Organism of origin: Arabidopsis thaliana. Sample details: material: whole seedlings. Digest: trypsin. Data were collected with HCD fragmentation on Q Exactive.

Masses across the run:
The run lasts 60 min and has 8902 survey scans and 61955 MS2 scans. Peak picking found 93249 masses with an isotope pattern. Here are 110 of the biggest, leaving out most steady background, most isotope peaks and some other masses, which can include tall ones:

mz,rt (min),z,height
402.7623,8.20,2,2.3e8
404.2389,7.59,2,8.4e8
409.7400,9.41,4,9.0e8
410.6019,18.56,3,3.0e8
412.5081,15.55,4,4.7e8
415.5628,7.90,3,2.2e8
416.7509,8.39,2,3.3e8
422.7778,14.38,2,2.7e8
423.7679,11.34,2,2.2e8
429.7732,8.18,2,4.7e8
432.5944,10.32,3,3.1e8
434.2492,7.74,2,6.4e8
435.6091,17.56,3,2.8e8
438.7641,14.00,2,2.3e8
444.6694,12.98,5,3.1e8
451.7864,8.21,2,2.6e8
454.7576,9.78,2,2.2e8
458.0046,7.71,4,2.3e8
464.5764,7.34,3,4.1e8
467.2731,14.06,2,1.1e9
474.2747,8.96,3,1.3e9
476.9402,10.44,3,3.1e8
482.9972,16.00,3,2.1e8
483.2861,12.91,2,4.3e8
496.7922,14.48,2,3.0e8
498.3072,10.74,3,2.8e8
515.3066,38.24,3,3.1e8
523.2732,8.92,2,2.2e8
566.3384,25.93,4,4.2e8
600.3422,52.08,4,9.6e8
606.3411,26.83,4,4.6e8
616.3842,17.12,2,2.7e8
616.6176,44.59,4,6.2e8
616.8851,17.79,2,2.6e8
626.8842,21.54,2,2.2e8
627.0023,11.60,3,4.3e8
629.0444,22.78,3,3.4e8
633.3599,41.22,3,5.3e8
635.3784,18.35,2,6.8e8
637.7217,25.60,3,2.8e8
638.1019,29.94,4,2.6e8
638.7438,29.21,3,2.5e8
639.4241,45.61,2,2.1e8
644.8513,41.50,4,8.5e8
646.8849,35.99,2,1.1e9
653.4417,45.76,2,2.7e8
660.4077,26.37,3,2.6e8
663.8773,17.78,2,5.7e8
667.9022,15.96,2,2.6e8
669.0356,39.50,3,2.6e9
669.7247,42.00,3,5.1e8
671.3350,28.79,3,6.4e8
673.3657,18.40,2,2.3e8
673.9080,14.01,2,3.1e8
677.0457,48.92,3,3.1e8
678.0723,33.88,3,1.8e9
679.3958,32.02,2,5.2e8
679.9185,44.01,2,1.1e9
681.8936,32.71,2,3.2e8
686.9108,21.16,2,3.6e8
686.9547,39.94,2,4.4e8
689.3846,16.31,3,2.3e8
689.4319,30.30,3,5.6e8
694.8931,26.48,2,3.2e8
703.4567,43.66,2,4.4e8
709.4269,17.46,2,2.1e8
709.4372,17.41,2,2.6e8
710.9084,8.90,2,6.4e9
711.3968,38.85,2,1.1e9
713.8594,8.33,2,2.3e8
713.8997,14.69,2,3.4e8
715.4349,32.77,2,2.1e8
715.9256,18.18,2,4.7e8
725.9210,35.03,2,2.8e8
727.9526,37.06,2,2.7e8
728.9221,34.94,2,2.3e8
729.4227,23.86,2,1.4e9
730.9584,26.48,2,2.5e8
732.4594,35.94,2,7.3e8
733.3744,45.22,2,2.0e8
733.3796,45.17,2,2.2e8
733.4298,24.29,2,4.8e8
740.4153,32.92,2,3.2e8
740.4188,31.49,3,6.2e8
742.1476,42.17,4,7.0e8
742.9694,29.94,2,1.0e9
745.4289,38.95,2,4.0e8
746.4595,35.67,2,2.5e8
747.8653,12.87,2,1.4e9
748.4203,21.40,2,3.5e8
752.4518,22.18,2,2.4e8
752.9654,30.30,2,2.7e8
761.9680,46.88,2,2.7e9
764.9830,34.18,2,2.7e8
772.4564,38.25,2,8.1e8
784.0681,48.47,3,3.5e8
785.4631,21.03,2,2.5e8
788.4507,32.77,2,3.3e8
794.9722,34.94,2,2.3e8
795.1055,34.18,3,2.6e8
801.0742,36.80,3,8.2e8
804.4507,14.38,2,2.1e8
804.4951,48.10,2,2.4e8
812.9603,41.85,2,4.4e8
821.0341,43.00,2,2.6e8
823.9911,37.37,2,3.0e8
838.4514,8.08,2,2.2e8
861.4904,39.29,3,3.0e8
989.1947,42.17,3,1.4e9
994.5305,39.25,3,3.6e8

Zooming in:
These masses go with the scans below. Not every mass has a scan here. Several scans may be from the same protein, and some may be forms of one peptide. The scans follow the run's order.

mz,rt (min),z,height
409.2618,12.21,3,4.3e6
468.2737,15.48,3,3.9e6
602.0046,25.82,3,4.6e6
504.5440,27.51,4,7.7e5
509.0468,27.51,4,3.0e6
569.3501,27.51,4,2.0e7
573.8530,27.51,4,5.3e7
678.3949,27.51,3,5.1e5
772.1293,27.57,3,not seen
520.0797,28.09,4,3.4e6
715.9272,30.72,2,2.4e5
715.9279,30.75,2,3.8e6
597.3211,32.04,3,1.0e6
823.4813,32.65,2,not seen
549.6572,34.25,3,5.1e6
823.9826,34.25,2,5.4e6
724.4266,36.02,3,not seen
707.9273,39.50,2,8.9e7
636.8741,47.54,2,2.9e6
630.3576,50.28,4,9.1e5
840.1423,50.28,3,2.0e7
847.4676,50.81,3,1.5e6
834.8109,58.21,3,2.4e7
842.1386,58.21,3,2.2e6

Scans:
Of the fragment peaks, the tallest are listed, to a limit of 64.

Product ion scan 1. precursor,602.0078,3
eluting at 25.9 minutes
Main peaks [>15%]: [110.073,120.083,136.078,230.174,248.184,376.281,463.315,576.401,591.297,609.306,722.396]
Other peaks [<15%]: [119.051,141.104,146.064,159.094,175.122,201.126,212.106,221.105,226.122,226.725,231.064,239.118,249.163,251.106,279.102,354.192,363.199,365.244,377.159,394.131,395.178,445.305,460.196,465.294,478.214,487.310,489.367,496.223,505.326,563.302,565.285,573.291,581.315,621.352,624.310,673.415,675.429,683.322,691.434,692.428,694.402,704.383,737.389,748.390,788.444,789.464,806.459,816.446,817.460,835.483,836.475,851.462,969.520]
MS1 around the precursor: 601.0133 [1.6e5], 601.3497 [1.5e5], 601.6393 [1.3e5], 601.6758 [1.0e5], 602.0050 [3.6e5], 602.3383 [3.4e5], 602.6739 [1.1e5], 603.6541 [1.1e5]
Suggested sequence: EQHTLIIYDDLSK(tmt) (99%)
From: ATP synthase subunit alpha, chloroplastic (atpA, P56757)
Ions assigned:
ion	m/z
y2	463.32
imm Y	136.08
y1	376.28
intact tag	230.17
imm H	110.07
b6	722.40
b5	609.31
b5-H2O	591.30
y3	576.40
b6-H2O	704.38
y4	691.43
b4	496.22
y5	806.46
b4-H2O	478.21
int YD	279.10
int YDD	394.13
b3	395.18
int LS	201.13
int HT	239.12
b7	835.48
b3-H2O	377.16
a6	694.40
int YD-CO	251.11
y4+i	692.43
a5	581.32
y6	969.52
int HTLI	465.29
b7+i	836.48
y4-H2O	673.42
int HT-H2O	221.11
y2-H2O	445.31
y5-H2O	788.44
int DD	231.06

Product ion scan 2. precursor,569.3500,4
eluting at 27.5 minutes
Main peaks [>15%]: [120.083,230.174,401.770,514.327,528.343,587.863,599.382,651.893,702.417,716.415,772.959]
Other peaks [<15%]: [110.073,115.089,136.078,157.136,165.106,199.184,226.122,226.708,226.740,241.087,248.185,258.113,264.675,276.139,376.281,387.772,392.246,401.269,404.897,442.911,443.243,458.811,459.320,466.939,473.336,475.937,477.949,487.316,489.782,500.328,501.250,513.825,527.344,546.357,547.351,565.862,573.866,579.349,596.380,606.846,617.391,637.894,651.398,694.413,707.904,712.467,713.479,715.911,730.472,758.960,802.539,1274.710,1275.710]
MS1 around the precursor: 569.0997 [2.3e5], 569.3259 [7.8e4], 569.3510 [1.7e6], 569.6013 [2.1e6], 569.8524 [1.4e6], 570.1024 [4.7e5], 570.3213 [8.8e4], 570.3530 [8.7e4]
Suggested sequence: (tmt)-TNK(tmt)PQFQEIIAST(-h2o)K(tmt) (85%)
From: ATP synthase subunit alpha, chloroplastic (atpA, P56757)
Ions assigned:
ion	m/z
b8^2	716.42
y3-H2O	528.34
b5^2	514.33
b3^2	401.77
b7^2	651.89
b6^2	587.86
y4-H2O	599.38
imm F	120.08
b9^2	772.96
intact tag	230.17
y3-H2O^2	264.68
y5-H2O	712.47
y1	376.28
y2	459.32
y4	617.39
int QF	276.14
y5-H2O+i	713.48
y5	730.47
b8-NH3^2	707.90
int QE	258.11
int PQ	226.12
y3	546.36
b3	802.54
y3+i	547.35
b6-NH3^2	579.35
int PQFQ	501.25

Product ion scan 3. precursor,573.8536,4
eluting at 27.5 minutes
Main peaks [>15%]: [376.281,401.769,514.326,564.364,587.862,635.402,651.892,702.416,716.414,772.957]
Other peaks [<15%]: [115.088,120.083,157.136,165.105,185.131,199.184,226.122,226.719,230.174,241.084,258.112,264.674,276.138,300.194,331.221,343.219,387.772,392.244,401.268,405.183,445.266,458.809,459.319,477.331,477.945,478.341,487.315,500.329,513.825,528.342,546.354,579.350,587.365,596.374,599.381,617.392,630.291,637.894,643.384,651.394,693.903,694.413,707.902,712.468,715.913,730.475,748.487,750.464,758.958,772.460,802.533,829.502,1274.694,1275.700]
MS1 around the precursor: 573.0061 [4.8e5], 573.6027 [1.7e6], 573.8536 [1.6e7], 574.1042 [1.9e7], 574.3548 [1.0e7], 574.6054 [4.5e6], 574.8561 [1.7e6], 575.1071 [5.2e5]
Compared with scan 2, the neutral mass is about 18.01 Da heavier. Recurring here: that scan's b3, b3^2, b5^2, b6^2, b7^2, b8^2, b9^2 and y1. Moved by the same mass: scan 2's y2 to 477.33, y3 to 564.36, y4 to 635.40, y5 to 748.49.
Suggested sequence: (tmt)-TNK(tmt)PQFQEIIASTK(tmt) (99%)
From: ATP synthase subunit alpha, chloroplastic (atpA, P56757)
Ions assigned:
ion	m/z
b8^2	716.41
b5^2	514.33
b7^2	651.89
y4	635.40
b3^2	401.77
y3	564.36
b6^2	587.86
b9^2	772.96
y1	376.28
imm F	120.08
y2	477.33
y5	748.49
intact tag	230.17
b8-NH3^2	707.90
y4-H2O	617.39
y2-H2O	459.32
int PQ	226.12
int QE	258.11
int QF	276.14
y3-H2O	546.35
int IA-CO	157.14
b3	802.53
int IA	185.13
b10^2	829.50
y5-H2O	730.48
int FQE	405.18
b1	331.22
int PQFQE	630.29
b7-NH3^2	643.38
b6-NH3^2	579.35
y2+i	478.34
b2	445.27

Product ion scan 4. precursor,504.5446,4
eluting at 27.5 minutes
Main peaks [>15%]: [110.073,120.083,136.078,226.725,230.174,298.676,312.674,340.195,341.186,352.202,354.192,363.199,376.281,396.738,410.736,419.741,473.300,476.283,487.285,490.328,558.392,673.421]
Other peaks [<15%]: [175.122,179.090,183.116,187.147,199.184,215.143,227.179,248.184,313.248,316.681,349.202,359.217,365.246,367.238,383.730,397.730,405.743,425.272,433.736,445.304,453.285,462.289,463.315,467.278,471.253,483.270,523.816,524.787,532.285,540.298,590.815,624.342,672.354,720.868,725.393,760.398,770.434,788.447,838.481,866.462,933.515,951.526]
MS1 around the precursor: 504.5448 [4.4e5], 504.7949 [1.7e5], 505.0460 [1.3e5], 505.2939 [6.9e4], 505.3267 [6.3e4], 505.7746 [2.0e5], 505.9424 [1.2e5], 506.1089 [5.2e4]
Suggested sequence: (tmt)-EQHTLIIYDDLS(-h2o)K(tmt) (65%) / (tmt)-EQHTLIIYDD(-h2o)LSK(tmt) (15%)
From: ATP synthase subunit alpha, chloroplastic (atpA, P56757), if the peptide is right
Ions assigned (best match):
ion	m/z
imm Y	136.08
b4^2	363.20
b4-H2O^2	354.19
b5^2	419.74
intact tag	230.17
y1	376.28
imm H	110.07
b5-H2O^2	410.74
b6^2	476.28
y3	558.39
int HTL	352.20
b3^2	312.67
b2	487.29
y4	673.42
int LI-CO	199.18
y5	788.45
b6-H2O^2	467.28
b3	624.34
b1	359.22
b5	838.48
y2	445.30
int TL	215.14
y5-H2O	770.43
int TL-CO	187.15
int LI	227.18
b4	725.39
int LS(-h2o)	183.12
b7-H2O^2	523.82
b10-NH3^2	720.87

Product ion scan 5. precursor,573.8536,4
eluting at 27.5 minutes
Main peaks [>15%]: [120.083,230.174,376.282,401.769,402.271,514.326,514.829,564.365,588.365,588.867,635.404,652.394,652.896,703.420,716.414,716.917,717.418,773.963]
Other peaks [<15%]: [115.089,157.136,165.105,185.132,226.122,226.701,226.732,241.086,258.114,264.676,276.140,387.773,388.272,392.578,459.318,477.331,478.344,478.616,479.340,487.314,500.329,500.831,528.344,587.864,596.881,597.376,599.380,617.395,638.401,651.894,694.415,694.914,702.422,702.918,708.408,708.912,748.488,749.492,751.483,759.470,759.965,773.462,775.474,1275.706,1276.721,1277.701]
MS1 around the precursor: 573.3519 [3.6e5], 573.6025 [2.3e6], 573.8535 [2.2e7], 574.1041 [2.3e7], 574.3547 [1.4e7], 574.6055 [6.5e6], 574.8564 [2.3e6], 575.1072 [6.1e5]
The same precursor as scan 3 and at about the same time. Shared peaks include scan 3's b6^2, b7^2, b8^2, y1, y2, y3, y4 and y5.
Suggested sequence: (tmt)-TNK(tmt)PQFQEIIASTK(tmt) (99%)
From: ATP synthase subunit alpha, chloroplastic (atpA, P56757)
Ions assigned:
ion	m/z
y4	635.40
b5^2	514.33
b3^2	401.77
y3	564.37
imm F	120.08
y1	376.28
intact tag	230.17
b8^2	716.41
y2	477.33
b7^2	651.89
b6^2	587.86
y5	748.49
y2-H2O	459.32
y4-H2O	617.40

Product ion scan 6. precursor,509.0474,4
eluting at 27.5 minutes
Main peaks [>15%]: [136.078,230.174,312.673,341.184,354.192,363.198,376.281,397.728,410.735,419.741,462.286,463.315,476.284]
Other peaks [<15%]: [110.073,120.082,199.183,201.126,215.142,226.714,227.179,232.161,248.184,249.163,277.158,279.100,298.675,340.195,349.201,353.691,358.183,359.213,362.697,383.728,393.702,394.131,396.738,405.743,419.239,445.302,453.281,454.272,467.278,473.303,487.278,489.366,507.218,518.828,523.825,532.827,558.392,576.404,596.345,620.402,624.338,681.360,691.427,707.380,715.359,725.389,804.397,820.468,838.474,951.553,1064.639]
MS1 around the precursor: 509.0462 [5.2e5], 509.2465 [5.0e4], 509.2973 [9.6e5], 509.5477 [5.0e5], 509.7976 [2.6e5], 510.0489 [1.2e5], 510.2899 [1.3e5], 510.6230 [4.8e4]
Relative to scan 1, this peptide measures about 229.16 Da heavier. The peaks in common include scan 1's y1, y2, y3 and y4. Moved by the same mass: that scan's b3 to 624.34, b4 to 725.39, b5 to 838.47, b6 to 951.55, b7 to 1064.64.
Suggested sequence: (tmt)-EQHTLIIYDDLSK(tmt) (99%)
From: ATP synthase subunit alpha, chloroplastic (atpA, P56757)
Ions assigned:
ion	m/z
y2	463.32
b4^2	363.20
b5^2	419.74
b4-H2O^2	354.19
y1	376.28
imm Y	136.08
b6^2	476.28
b5-H2O^2	410.74
b3^2	312.67
intact tag	230.17
b5	838.47
imm H	110.07
b3	624.34
b2	487.28
b4	725.39
b6	951.55
int LS	201.13
b7^2	532.83
y3	576.40
int LI-CO	199.18
int YDD	394.13
b6-H2O^2	467.28
y2^2	232.16
int LI	227.18
int YD	279.10
int IY-CO	249.16
int TL	215.14
b4-H2O	707.38
y4	691.43
y3-H2O	558.39
b5-H2O	820.47
a3	596.35
int IY	277.16
y2-H2O	445.30
int IYDD	507.22
b7-H2O^2	523.83
b7	1064.64

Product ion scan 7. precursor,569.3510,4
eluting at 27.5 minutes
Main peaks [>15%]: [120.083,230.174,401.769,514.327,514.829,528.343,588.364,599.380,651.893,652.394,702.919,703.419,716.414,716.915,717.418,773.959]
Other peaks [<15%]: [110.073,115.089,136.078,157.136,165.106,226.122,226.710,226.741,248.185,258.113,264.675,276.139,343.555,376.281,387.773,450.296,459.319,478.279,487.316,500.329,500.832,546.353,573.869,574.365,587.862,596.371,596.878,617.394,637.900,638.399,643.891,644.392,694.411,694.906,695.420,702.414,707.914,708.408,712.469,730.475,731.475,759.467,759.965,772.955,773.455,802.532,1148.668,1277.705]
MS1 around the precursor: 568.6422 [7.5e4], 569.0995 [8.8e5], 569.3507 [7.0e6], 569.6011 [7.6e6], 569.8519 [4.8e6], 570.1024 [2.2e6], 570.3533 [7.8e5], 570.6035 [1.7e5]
The same precursor as scan 2 and at about the same time. The peaks in common include scan 2's b7^2, b8^2, b9^2, y1, y2, y3, y4 and y5.
Suggested sequence: (tmt)-TNK(tmt)PQFQEIIAST(-h2o)K(tmt) (85%)
From: ATP synthase subunit alpha, chloroplastic (atpA, P56757)
Ions assigned:
ion	m/z
y3-H2O	528.34
b5^2+i	514.83
b5^2	514.33
b3^2	401.77
b8^2	716.41
intact tag	230.17
imm F	120.08
y4-H2O	599.38
b7^2	651.89
b6^2	587.86
y1	376.28
y2	459.32
y5-H2O	712.47
y3-H2O^2	264.68
y4	617.39
y3	546.35
b9^2	772.96
b4^2	450.30
y5	730.48
b3	802.53

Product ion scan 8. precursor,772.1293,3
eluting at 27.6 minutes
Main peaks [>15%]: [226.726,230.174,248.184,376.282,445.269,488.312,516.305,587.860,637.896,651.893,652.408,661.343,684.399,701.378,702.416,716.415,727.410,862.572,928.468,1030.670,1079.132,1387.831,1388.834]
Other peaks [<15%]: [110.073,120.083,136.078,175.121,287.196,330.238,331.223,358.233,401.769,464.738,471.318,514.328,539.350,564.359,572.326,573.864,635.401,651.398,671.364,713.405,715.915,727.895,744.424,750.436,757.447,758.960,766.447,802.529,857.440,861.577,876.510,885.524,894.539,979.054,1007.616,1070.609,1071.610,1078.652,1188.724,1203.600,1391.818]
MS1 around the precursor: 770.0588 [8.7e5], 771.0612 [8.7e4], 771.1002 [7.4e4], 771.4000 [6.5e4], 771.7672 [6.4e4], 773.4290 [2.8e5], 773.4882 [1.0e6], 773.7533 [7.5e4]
Against scan 3, the neutral mass is about 21.98 Da heavier. Shared peaks include scan 3's b3, b3^2, b5^2, b6^2, b7^2, y1, y3 and y4. Shifted by that mass, divided by the ion's charge: that scan's b8^2 to 727.41.
Suggested sequence: (tmt)-TNK(tmt)PQFQEIIASTK(tmt) with a sodium ion in place of a proton (+21.982 Da) (unlocalised) (90%)
From: ATP synthase subunit alpha, chloroplastic (atpA, P56757)
Ions assigned:
ion	m/z
intact tag	230.17
b7^2	651.89
y1	376.28
b8^2	727.41
b2	445.27
b6^2	587.86
b5^2	514.33
y4	635.40
y3	564.36
b3^2	401.77
b3	802.53
b1	331.22
precursor-NH3^3	766.45
y6	861.58
imm F	120.08

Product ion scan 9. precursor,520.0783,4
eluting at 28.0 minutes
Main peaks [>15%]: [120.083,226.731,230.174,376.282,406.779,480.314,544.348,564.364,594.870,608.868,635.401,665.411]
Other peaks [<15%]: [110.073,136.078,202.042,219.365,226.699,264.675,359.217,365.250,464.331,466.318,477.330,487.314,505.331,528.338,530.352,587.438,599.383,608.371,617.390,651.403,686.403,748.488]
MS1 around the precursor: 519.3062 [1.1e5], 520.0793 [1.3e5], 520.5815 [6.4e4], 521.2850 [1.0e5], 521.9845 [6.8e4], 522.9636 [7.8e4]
Against scan 3, this peptide measures about 215.10 Da lighter. Shared peaks include scan 3's y1, y2, y3, y4 and y5. Moved by the same mass, divided by the ion's charge: scan 3's b3 to 587.44 (b1 here), b5^2 to 406.78 (b3^2 here), b6^2 to 480.31 (b4^2 here), b7^2 to 544.35 (b5^2 here), b8^2 to 608.87 (b6^2 here).
Suggested sequence: (tmt)-K(tmt)PQFQEIIASTK(tmt) (99%)
From: ATP synthase subunit alpha, chloroplastic (atpA, P56757)
Ions assigned:
ion	m/z
b6^2	608.87
y1	376.28
b5^2	544.35
intact tag	230.17
imm F	120.08
b7^2	665.41
b3^2	406.78
y4	635.40
y3	564.36
b4^2	480.31
y2	477.33
y4-H2O	617.39
y5	748.49
b1	587.44

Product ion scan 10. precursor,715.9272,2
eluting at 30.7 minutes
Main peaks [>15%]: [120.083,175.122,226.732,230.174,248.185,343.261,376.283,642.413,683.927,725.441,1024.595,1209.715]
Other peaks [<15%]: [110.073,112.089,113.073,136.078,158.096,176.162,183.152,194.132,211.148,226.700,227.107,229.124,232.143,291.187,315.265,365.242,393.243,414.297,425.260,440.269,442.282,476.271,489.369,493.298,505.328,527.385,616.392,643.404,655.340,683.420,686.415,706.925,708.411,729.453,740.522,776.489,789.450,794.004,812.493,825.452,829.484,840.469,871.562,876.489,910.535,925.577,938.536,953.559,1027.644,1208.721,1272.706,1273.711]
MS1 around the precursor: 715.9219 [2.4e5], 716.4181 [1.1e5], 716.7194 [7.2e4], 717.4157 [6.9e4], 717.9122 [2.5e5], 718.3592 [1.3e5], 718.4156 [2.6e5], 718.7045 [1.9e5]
Suggested sequence: (tmt)-IAIDSM(ox)IPIGR (99%)
From: ATP synthase subunit alpha, chloroplastic (atpA, P56757)
Ions assigned:
ion	m/z
precursor-CH4SO^2	683.93
intact tag	230.17
b4	642.41
y1	175.12
y7-CH4SO	725.44
b1	343.26
y10-CH4SO	1024.60
b2	414.30
a1	315.27
b6-CH4SO	812.49
y4-NH3	425.26
b7-CH4SO	925.58
y4	442.28
b3	527.39
y8-CH4SO	840.47
b5	729.45
y7	789.45
precursor-H2O^2	706.93
y9-CH4SO	953.56
b6	876.49
imm R-NH3	112.09
y1-NH3	158.10
y2	232.14

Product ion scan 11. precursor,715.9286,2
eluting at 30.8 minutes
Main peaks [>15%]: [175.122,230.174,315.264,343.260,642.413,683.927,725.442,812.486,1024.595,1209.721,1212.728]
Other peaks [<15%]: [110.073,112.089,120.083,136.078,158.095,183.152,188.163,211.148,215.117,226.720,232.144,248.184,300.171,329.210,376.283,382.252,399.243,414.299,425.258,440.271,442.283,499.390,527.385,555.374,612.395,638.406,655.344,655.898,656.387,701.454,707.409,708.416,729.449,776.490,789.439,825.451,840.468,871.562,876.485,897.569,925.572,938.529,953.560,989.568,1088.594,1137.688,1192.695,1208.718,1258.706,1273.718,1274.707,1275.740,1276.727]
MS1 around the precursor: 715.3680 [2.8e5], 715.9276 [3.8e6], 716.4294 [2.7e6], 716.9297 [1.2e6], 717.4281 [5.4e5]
The same precursor as scan 10 and at about the same time. The peaks in common include scan 10's b3, b4, b5, b6, y1, y2, y4 and y7.
Suggested sequence: (tmt)-IAIDSM(ox)IPIGR (99%)
From: ATP synthase subunit alpha, chloroplastic (atpA, P56757)
Ions assigned:
ion	m/z
precursor-CH4SO^2	683.93
intact tag	230.17
y7-CH4SO	725.44
b4	642.41
b1	343.26
y10-CH4SO	1024.60
a1	315.26
b6-CH4SO	812.49
y1	175.12
b2	414.30
y4-NH3	425.26
b7-CH4SO	925.57
y4	442.28
b5	729.45
b3	527.39
y8-CH4SO	840.47
y9-CH4SO	953.56
b6	876.49
a3	499.39
y7	789.44
y5	555.37
precursor-NH3^2	707.41
imm R-NH3	112.09
y2	232.14
a5	701.45
b7	989.57
y2-NH3	215.12
y1-NH3	158.10
y6-CH4SO	638.41
y10	1088.59

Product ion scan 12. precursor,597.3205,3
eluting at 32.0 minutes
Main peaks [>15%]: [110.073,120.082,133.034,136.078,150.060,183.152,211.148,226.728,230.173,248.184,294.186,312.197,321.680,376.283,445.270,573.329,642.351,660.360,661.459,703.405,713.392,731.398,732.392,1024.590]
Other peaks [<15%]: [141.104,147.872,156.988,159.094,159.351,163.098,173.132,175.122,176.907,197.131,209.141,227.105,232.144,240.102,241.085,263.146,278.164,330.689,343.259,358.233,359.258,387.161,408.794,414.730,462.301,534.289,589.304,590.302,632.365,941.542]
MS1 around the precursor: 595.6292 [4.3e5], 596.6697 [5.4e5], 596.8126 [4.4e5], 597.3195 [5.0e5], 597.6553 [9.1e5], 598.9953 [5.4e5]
Suggested sequence: (tmt)-QSQSAPLTVEEQIM (99%)
From: ATP synthase subunit alpha, chloroplastic (atpA, P56757)
Ions assigned:
ion	m/z
b5	731.40
y1	150.06
b4	660.36
intact tag	230.17
int PLT-H2O	294.19
b4-H2O	642.35
b5+i	732.39
b3	573.33
b5-H2O	713.39
a5	703.41
int PLT	312.20
b2	445.27
b8-H2O	1024.59
b7	941.54
b1	358.23
y2	263.15
int EEQ	387.16
a4	632.37

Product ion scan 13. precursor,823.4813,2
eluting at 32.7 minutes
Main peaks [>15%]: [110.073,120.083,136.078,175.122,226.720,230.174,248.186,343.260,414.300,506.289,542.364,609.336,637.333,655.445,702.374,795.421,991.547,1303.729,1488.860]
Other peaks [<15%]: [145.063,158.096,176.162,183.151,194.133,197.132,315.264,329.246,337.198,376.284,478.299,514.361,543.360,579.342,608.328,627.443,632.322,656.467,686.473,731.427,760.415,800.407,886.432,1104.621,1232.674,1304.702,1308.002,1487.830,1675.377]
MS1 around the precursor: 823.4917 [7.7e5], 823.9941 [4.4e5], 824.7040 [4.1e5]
Suggested sequence: (tmt)-IAQIPVSEAYLGR (99%)
From: ATP synthase subunit alpha, chloroplastic (atpA, P56757)
Ions assigned:
ion	m/z
intact tag	230.17
y9	991.55
b3	542.36
b4	655.45
y12	1303.73
y7	795.42
imm Y	136.08
y1	175.12
b2	414.30
b1	343.26
a1	315.26
y10	1104.62
y11-NH3^2	608.33
b3+i	543.36
a3	514.36
y11	1232.67
a4	627.44
y5	579.34
y1-NH3	158.10

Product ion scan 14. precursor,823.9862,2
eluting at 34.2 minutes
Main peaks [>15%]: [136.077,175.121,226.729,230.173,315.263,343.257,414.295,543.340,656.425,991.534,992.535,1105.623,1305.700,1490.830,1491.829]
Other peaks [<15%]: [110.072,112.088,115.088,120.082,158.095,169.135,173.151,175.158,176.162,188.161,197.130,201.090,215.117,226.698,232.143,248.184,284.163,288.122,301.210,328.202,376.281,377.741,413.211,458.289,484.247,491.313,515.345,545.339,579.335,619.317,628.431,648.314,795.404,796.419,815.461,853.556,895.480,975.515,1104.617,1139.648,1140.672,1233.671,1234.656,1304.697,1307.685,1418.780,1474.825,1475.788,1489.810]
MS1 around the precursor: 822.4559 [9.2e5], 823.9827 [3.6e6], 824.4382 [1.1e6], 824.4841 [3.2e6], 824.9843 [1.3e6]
Against scan 13, this peptide measures about 1.01 Da heavier. Shared peaks include scan 13's b1, b2, y1, y5, y7, y9 and y10. Shifted by that mass: scan 13's y11 to 1233.67.
Suggested sequence: (tmt)-IAQ(deam)IPVSEAYLGR (99%)
From: ATP synthase subunit alpha, chloroplastic (atpA, P56757)
Ions assigned:
ion	m/z
intact tag	230.17
b3	543.34
b4	656.43
b1	343.26
a1	315.26
y9	991.53
imm Y	136.08
y1	175.12
b2	414.30
y5	579.34
y12	1304.70
a3	515.35
y1-NH3	158.10
a4	628.43
int SEA	288.12
y3-NH3	328.20
precursor-NH3^2	815.46
y7	795.40
y10	1104.62
int PVSEA	484.25
y7+i	796.42
int PVS	284.16
y2	232.14
y2-NH3	215.12
int PVSE	413.21
y11	1233.67
imm R-NH3	112.09

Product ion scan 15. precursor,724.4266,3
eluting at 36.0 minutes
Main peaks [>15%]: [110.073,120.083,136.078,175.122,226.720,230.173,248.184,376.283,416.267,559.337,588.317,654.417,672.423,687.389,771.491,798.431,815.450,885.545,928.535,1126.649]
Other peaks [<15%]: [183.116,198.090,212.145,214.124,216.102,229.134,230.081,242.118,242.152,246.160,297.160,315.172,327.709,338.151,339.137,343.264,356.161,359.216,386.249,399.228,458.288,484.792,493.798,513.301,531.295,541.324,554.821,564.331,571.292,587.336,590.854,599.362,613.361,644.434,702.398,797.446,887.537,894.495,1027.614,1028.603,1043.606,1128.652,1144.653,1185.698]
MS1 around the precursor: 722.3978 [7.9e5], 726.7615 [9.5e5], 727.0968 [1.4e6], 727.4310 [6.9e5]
Suggested sequence: (tmt)-EVTIVNTGTVLQVGDGIAR (99%)
From: ATP synthase subunit alpha, chloroplastic (atpA, P56757)
Ions assigned:
ion	m/z
b4	672.42
b5	771.49
y4	416.27
b3	559.34
y6	588.32
y9	928.54
y7	687.39
intact tag	230.17
y8	815.45
b6	885.55
y1	175.12
b4-H2O	654.42
b9-H2O	1126.65
y8-NH3	798.43
b3-H2O	541.32
y10	1027.61
b2	458.29
int NT	216.10
b9	1144.65
int VN	214.12
int LQ	242.15
b1	359.22
int NT-H2O	198.09
y11	1128.65
a4	644.43
b8	1043.61
y10+i	1028.60
y8-H2O	797.45
int GDG	230.08
y2-NH3	229.13
y2	246.16
y5	531.30
int VNT-H2O	297.16
int VNT	315.17
y6-NH3	571.29

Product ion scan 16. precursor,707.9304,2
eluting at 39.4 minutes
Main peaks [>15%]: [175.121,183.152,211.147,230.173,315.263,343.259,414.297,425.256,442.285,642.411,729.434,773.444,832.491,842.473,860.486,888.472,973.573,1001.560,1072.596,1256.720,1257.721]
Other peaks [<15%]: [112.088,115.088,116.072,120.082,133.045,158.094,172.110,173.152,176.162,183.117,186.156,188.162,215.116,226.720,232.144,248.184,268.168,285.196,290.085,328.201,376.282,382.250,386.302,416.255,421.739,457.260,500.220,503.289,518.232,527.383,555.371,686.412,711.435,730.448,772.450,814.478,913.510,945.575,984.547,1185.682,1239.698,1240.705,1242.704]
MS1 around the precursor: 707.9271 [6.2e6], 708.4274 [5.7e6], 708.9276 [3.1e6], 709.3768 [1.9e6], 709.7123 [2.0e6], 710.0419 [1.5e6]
Relative to scan 10, the neutral mass is about 15.99 Da lighter. Shared peaks include that scan's b1, b2, b3, b4, y1, y2 and y4. Shifted by that mass: scan 10's b6 to 860.49, y7 to 773.44.
Suggested sequence: (tmt)-IAIDSMIPIGR (99%)
From: ATP synthase subunit alpha, chloroplastic (atpA, P56757)
Ions assigned:
ion	m/z
intact tag	230.17
y7	773.44
b6	860.49
y10	1072.60
b4	642.41
b1	343.26
a1	315.26
y1	175.12
y4	442.29
b2	414.30
y4-NH3	425.26
b7	973.57
b6-H2O	842.47
int IP-CO	183.15
y8	888.47
int IP	211.15
a6	832.49
y9	1001.56
b3	527.38
y2	232.14
y1-NH3	158.09
imm R-NH3	112.09
y2-NH3	215.12
b5-H2O	711.44
y5	555.37
int PIG	268.17
y6	686.41
a7	945.58
a2	386.30
y3-NH3	328.20

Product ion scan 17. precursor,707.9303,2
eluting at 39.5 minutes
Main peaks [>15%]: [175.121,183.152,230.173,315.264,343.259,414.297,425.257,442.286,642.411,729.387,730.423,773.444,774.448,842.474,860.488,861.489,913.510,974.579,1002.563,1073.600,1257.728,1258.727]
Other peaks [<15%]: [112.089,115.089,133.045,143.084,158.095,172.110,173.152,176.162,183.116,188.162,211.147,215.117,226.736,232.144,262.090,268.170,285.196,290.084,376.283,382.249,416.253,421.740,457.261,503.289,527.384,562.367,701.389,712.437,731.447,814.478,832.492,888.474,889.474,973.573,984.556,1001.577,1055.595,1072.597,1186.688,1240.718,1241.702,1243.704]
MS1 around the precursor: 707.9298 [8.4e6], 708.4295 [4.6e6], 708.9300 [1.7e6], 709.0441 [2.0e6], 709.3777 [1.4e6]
The same precursor as scan 16 and at about the same time. Recurring here: that scan's b6, b7, y1, y2, y4, y7, y8 and y10.
Suggested sequence: (tmt)-IAIDSMIPIGR (99%)
From: ATP synthase subunit alpha, chloroplastic (atpA, P56757)
Ions assigned:
ion	m/z
intact tag	230.17
y7	773.44
b6-H2O	842.47
y1	175.12
b1	343.26
a1	315.26
b4	642.41
b2	414.30
y4	442.29
b6	860.49
y4-NH3	425.26
y10	1072.60
b7	973.57
b3	527.38
a6	832.49
y2	232.14
y8	888.47
imm R-NH3	112.09
y1-NH3	158.10
y2-NH3	215.12
int PIG	268.17

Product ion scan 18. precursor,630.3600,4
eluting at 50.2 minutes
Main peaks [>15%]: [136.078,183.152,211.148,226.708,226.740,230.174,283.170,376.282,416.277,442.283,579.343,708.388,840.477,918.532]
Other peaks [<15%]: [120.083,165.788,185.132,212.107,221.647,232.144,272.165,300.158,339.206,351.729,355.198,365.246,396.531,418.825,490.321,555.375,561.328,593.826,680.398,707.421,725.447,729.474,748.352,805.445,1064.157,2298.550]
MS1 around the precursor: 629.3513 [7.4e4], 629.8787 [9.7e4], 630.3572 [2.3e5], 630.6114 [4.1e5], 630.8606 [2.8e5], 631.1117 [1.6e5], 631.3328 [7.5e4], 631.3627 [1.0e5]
Relative to scan 11, the neutral mass is about 1087.57 Da heavier. Recurring here: that scan's y2, y4 and y5.
Suggested sequence: (tmt)-SVYEPLQTGLIAIDSM(ox)IPIGR (90%)
From: ATP synthase subunit alpha, chloroplastic (atpA, P56757)
Ions assigned:
ion	m/z
b4	708.39
y4	442.28
int PL-CO	183.15
b3	579.34
b2	416.28
b6	918.53
imm Y	136.08
intact tag	230.17
y8-CH4SO	840.48
int PL	211.15
y4^2	221.65
int PLQ	339.21
y7-CH4SO	725.45
b5	805.45
a4	680.40
y2	232.14
y5	555.38
int IA	185.13
int TGL	272.17
int AID	300.16
b3-H2O	561.33

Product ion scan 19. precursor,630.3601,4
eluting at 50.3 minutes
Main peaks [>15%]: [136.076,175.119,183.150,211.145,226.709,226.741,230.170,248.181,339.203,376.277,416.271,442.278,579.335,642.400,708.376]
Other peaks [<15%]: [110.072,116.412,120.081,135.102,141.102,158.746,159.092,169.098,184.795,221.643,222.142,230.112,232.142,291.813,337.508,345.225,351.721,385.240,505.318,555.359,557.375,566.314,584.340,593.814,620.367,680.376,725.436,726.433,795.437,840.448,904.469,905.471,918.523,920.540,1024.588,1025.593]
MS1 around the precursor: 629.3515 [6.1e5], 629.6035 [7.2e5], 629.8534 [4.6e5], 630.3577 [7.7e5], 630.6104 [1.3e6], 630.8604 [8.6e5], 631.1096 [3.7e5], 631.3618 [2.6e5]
The same precursor as scan 18 and at about the same time. Recurring here: scan 18's b2, b3, b4, b6, y2, y4 and y4^2.
Suggested sequence: (tmt)-SVYEPLQTGLIAIDSM(ox)IPIGR (99%)
From: ATP synthase subunit alpha, chloroplastic (atpA, P56757)
Ions assigned:
ion	m/z
b4	708.38
y4	442.28
imm Y	136.08
intact tag	230.17
b3	579.34
b2	416.27
int PLQ	339.20
y1	175.12
b6	918.52
y5	555.36
y8-CH4SO	840.45
y10-CH4SO+i	1025.59
y2	232.14
y8+i	905.47
a4	680.38
y7-CH4SO	725.44
y4^2	221.64
y10-CH4SO	1024.59
y8	904.47
y3	345.23
int TGLI	385.24

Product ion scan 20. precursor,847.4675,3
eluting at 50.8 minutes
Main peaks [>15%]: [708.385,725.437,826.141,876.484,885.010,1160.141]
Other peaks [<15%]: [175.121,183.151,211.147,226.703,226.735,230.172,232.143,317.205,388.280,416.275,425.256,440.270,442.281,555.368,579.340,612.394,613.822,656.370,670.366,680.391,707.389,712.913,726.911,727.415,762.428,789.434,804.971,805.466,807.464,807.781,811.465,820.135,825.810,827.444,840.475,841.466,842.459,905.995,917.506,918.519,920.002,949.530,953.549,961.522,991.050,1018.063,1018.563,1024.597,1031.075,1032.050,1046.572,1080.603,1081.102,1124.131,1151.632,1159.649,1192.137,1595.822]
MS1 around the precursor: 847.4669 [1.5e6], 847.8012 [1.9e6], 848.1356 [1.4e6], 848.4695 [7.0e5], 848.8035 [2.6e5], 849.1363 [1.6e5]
Suggested sequence: not identified

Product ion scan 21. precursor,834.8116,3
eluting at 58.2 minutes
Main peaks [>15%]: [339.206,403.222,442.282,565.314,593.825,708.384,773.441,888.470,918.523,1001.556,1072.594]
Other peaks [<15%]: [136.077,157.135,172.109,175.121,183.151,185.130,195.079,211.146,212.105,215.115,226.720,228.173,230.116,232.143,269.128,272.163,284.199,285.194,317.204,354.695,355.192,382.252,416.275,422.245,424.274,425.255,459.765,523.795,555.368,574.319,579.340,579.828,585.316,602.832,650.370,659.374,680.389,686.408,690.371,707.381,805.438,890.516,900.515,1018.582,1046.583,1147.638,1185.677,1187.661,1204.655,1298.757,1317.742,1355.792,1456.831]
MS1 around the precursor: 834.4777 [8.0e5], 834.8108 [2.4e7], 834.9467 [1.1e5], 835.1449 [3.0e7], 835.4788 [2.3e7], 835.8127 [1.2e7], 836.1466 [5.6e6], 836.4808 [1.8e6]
Relative to scan 18, this peptide measures about 16.00 Da lighter. Shared peaks include that scan's b2, b3, b4, b5, b6, y2, y4 and y5.
Suggested sequence: (tmt)-SVYEPLQTGLIAIDSMIPIGR (99%)
From: ATP synthase subunit alpha, chloroplastic (atpA, P56757)
Ions assigned:
ion	m/z
b4	708.38
y4	442.28
b6	918.52
y7	773.44
y10	1072.59
y8	888.47
y9	1001.56
int PLQ	339.21
y11	1185.68
b9	1204.66
b3	579.34
b7	1046.58
int PL-CO	183.15
y5	555.37
int QT-H2O	212.11
y4-NH3	425.26
b2	416.28
int PL	211.15
b5	805.44
b10	1317.74
a6	890.52
y1	175.12
y2	232.14
y6	686.41
a4	680.39
int IA	185.13
y13	1355.79
b6-H2O	900.52
int IA-CO	157.14
int QT	230.12
int TGL	272.16
b8	1147.64
y14	1456.83
b1	317.20
y4-H2O	424.27
a7	1018.58
y12	1298.76
int GLI	284.20
y2-NH3	215.12
imm Y	136.08
b4-H2O	690.37

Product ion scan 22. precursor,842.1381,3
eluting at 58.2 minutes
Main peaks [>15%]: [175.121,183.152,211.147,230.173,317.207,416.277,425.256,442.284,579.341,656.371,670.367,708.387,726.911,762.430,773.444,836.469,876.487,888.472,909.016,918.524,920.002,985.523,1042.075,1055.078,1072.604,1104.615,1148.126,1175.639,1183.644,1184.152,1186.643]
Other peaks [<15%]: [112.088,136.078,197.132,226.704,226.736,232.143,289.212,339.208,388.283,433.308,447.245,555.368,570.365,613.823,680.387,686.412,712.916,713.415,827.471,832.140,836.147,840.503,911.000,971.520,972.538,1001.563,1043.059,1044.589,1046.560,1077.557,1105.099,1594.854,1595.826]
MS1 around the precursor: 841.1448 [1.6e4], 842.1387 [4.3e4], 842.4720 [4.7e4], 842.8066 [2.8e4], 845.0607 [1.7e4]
Suggested sequence: no confident match

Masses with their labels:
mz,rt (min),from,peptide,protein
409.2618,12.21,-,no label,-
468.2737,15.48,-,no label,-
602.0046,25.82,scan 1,EQHTLIIYDDLSK(tmt),atpA
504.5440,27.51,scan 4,(tmt)-EQHTLIIYDDLS(-h2o)K(tmt) (uncertain),"atpA, if the peptide is right"
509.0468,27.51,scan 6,(tmt)-EQHTLIIYDDLSK(tmt),atpA
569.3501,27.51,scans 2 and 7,(tmt)-TNK(tmt)PQFQEIIAST(-h2o)K(tmt),atpA
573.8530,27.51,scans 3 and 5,(tmt)-TNK(tmt)PQFQEIIASTK(tmt),atpA
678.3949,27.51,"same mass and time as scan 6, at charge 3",(tmt)-EQHTLIIYDDLSK(tmt),atpA
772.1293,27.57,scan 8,(tmt)-TNK(tmt)PQFQEIIASTK(tmt) + a sodium ion in place of a proton (+21.982 Da) (site open),atpA
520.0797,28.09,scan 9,(tmt)-K(tmt)PQFQEIIASTK(tmt),atpA
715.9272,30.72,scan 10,(tmt)-IAIDSM(ox)IPIGR,atpA
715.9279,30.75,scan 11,(tmt)-IAIDSM(ox)IPIGR,atpA
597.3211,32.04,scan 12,(tmt)-QSQSAPLTVEEQIM,atpA
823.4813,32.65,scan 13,(tmt)-IAQIPVSEAYLGR,atpA
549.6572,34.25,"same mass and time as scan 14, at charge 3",(tmt)-IAQ(deam)IPVSEAYLGR,atpA
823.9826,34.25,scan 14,(tmt)-IAQ(deam)IPVSEAYLGR,atpA
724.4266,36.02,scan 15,(tmt)-EVTIVNTGTVLQVGDGIAR,atpA
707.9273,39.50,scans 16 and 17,(tmt)-IAIDSMIPIGR,atpA
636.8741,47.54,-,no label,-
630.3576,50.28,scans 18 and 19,(tmt)-SVYEPLQTGLIAIDSM(ox)IPIGR,atpA
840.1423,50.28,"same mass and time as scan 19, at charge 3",(tmt)-SVYEPLQTGLIAIDSM(ox)IPIGR,atpA
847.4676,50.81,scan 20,no label,-
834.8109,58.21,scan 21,(tmt)-SVYEPLQTGLIAIDSMIPIGR,atpA
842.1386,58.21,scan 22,no label,-

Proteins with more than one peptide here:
- Scans 1, 2, 3, 5, 6, 7, 8, 9, 10, 11, 12, 13, 14, 15, 16, 17, 18, 19 and 21: 8 peptides of ATP synthase subunit alpha, chloroplastic (atpA, P56757). These scans cover residues 23-41, 95-107, 142-162, 254-266, 423-436 and 467-480 of its 507 residues. Scan 4 may belong here too.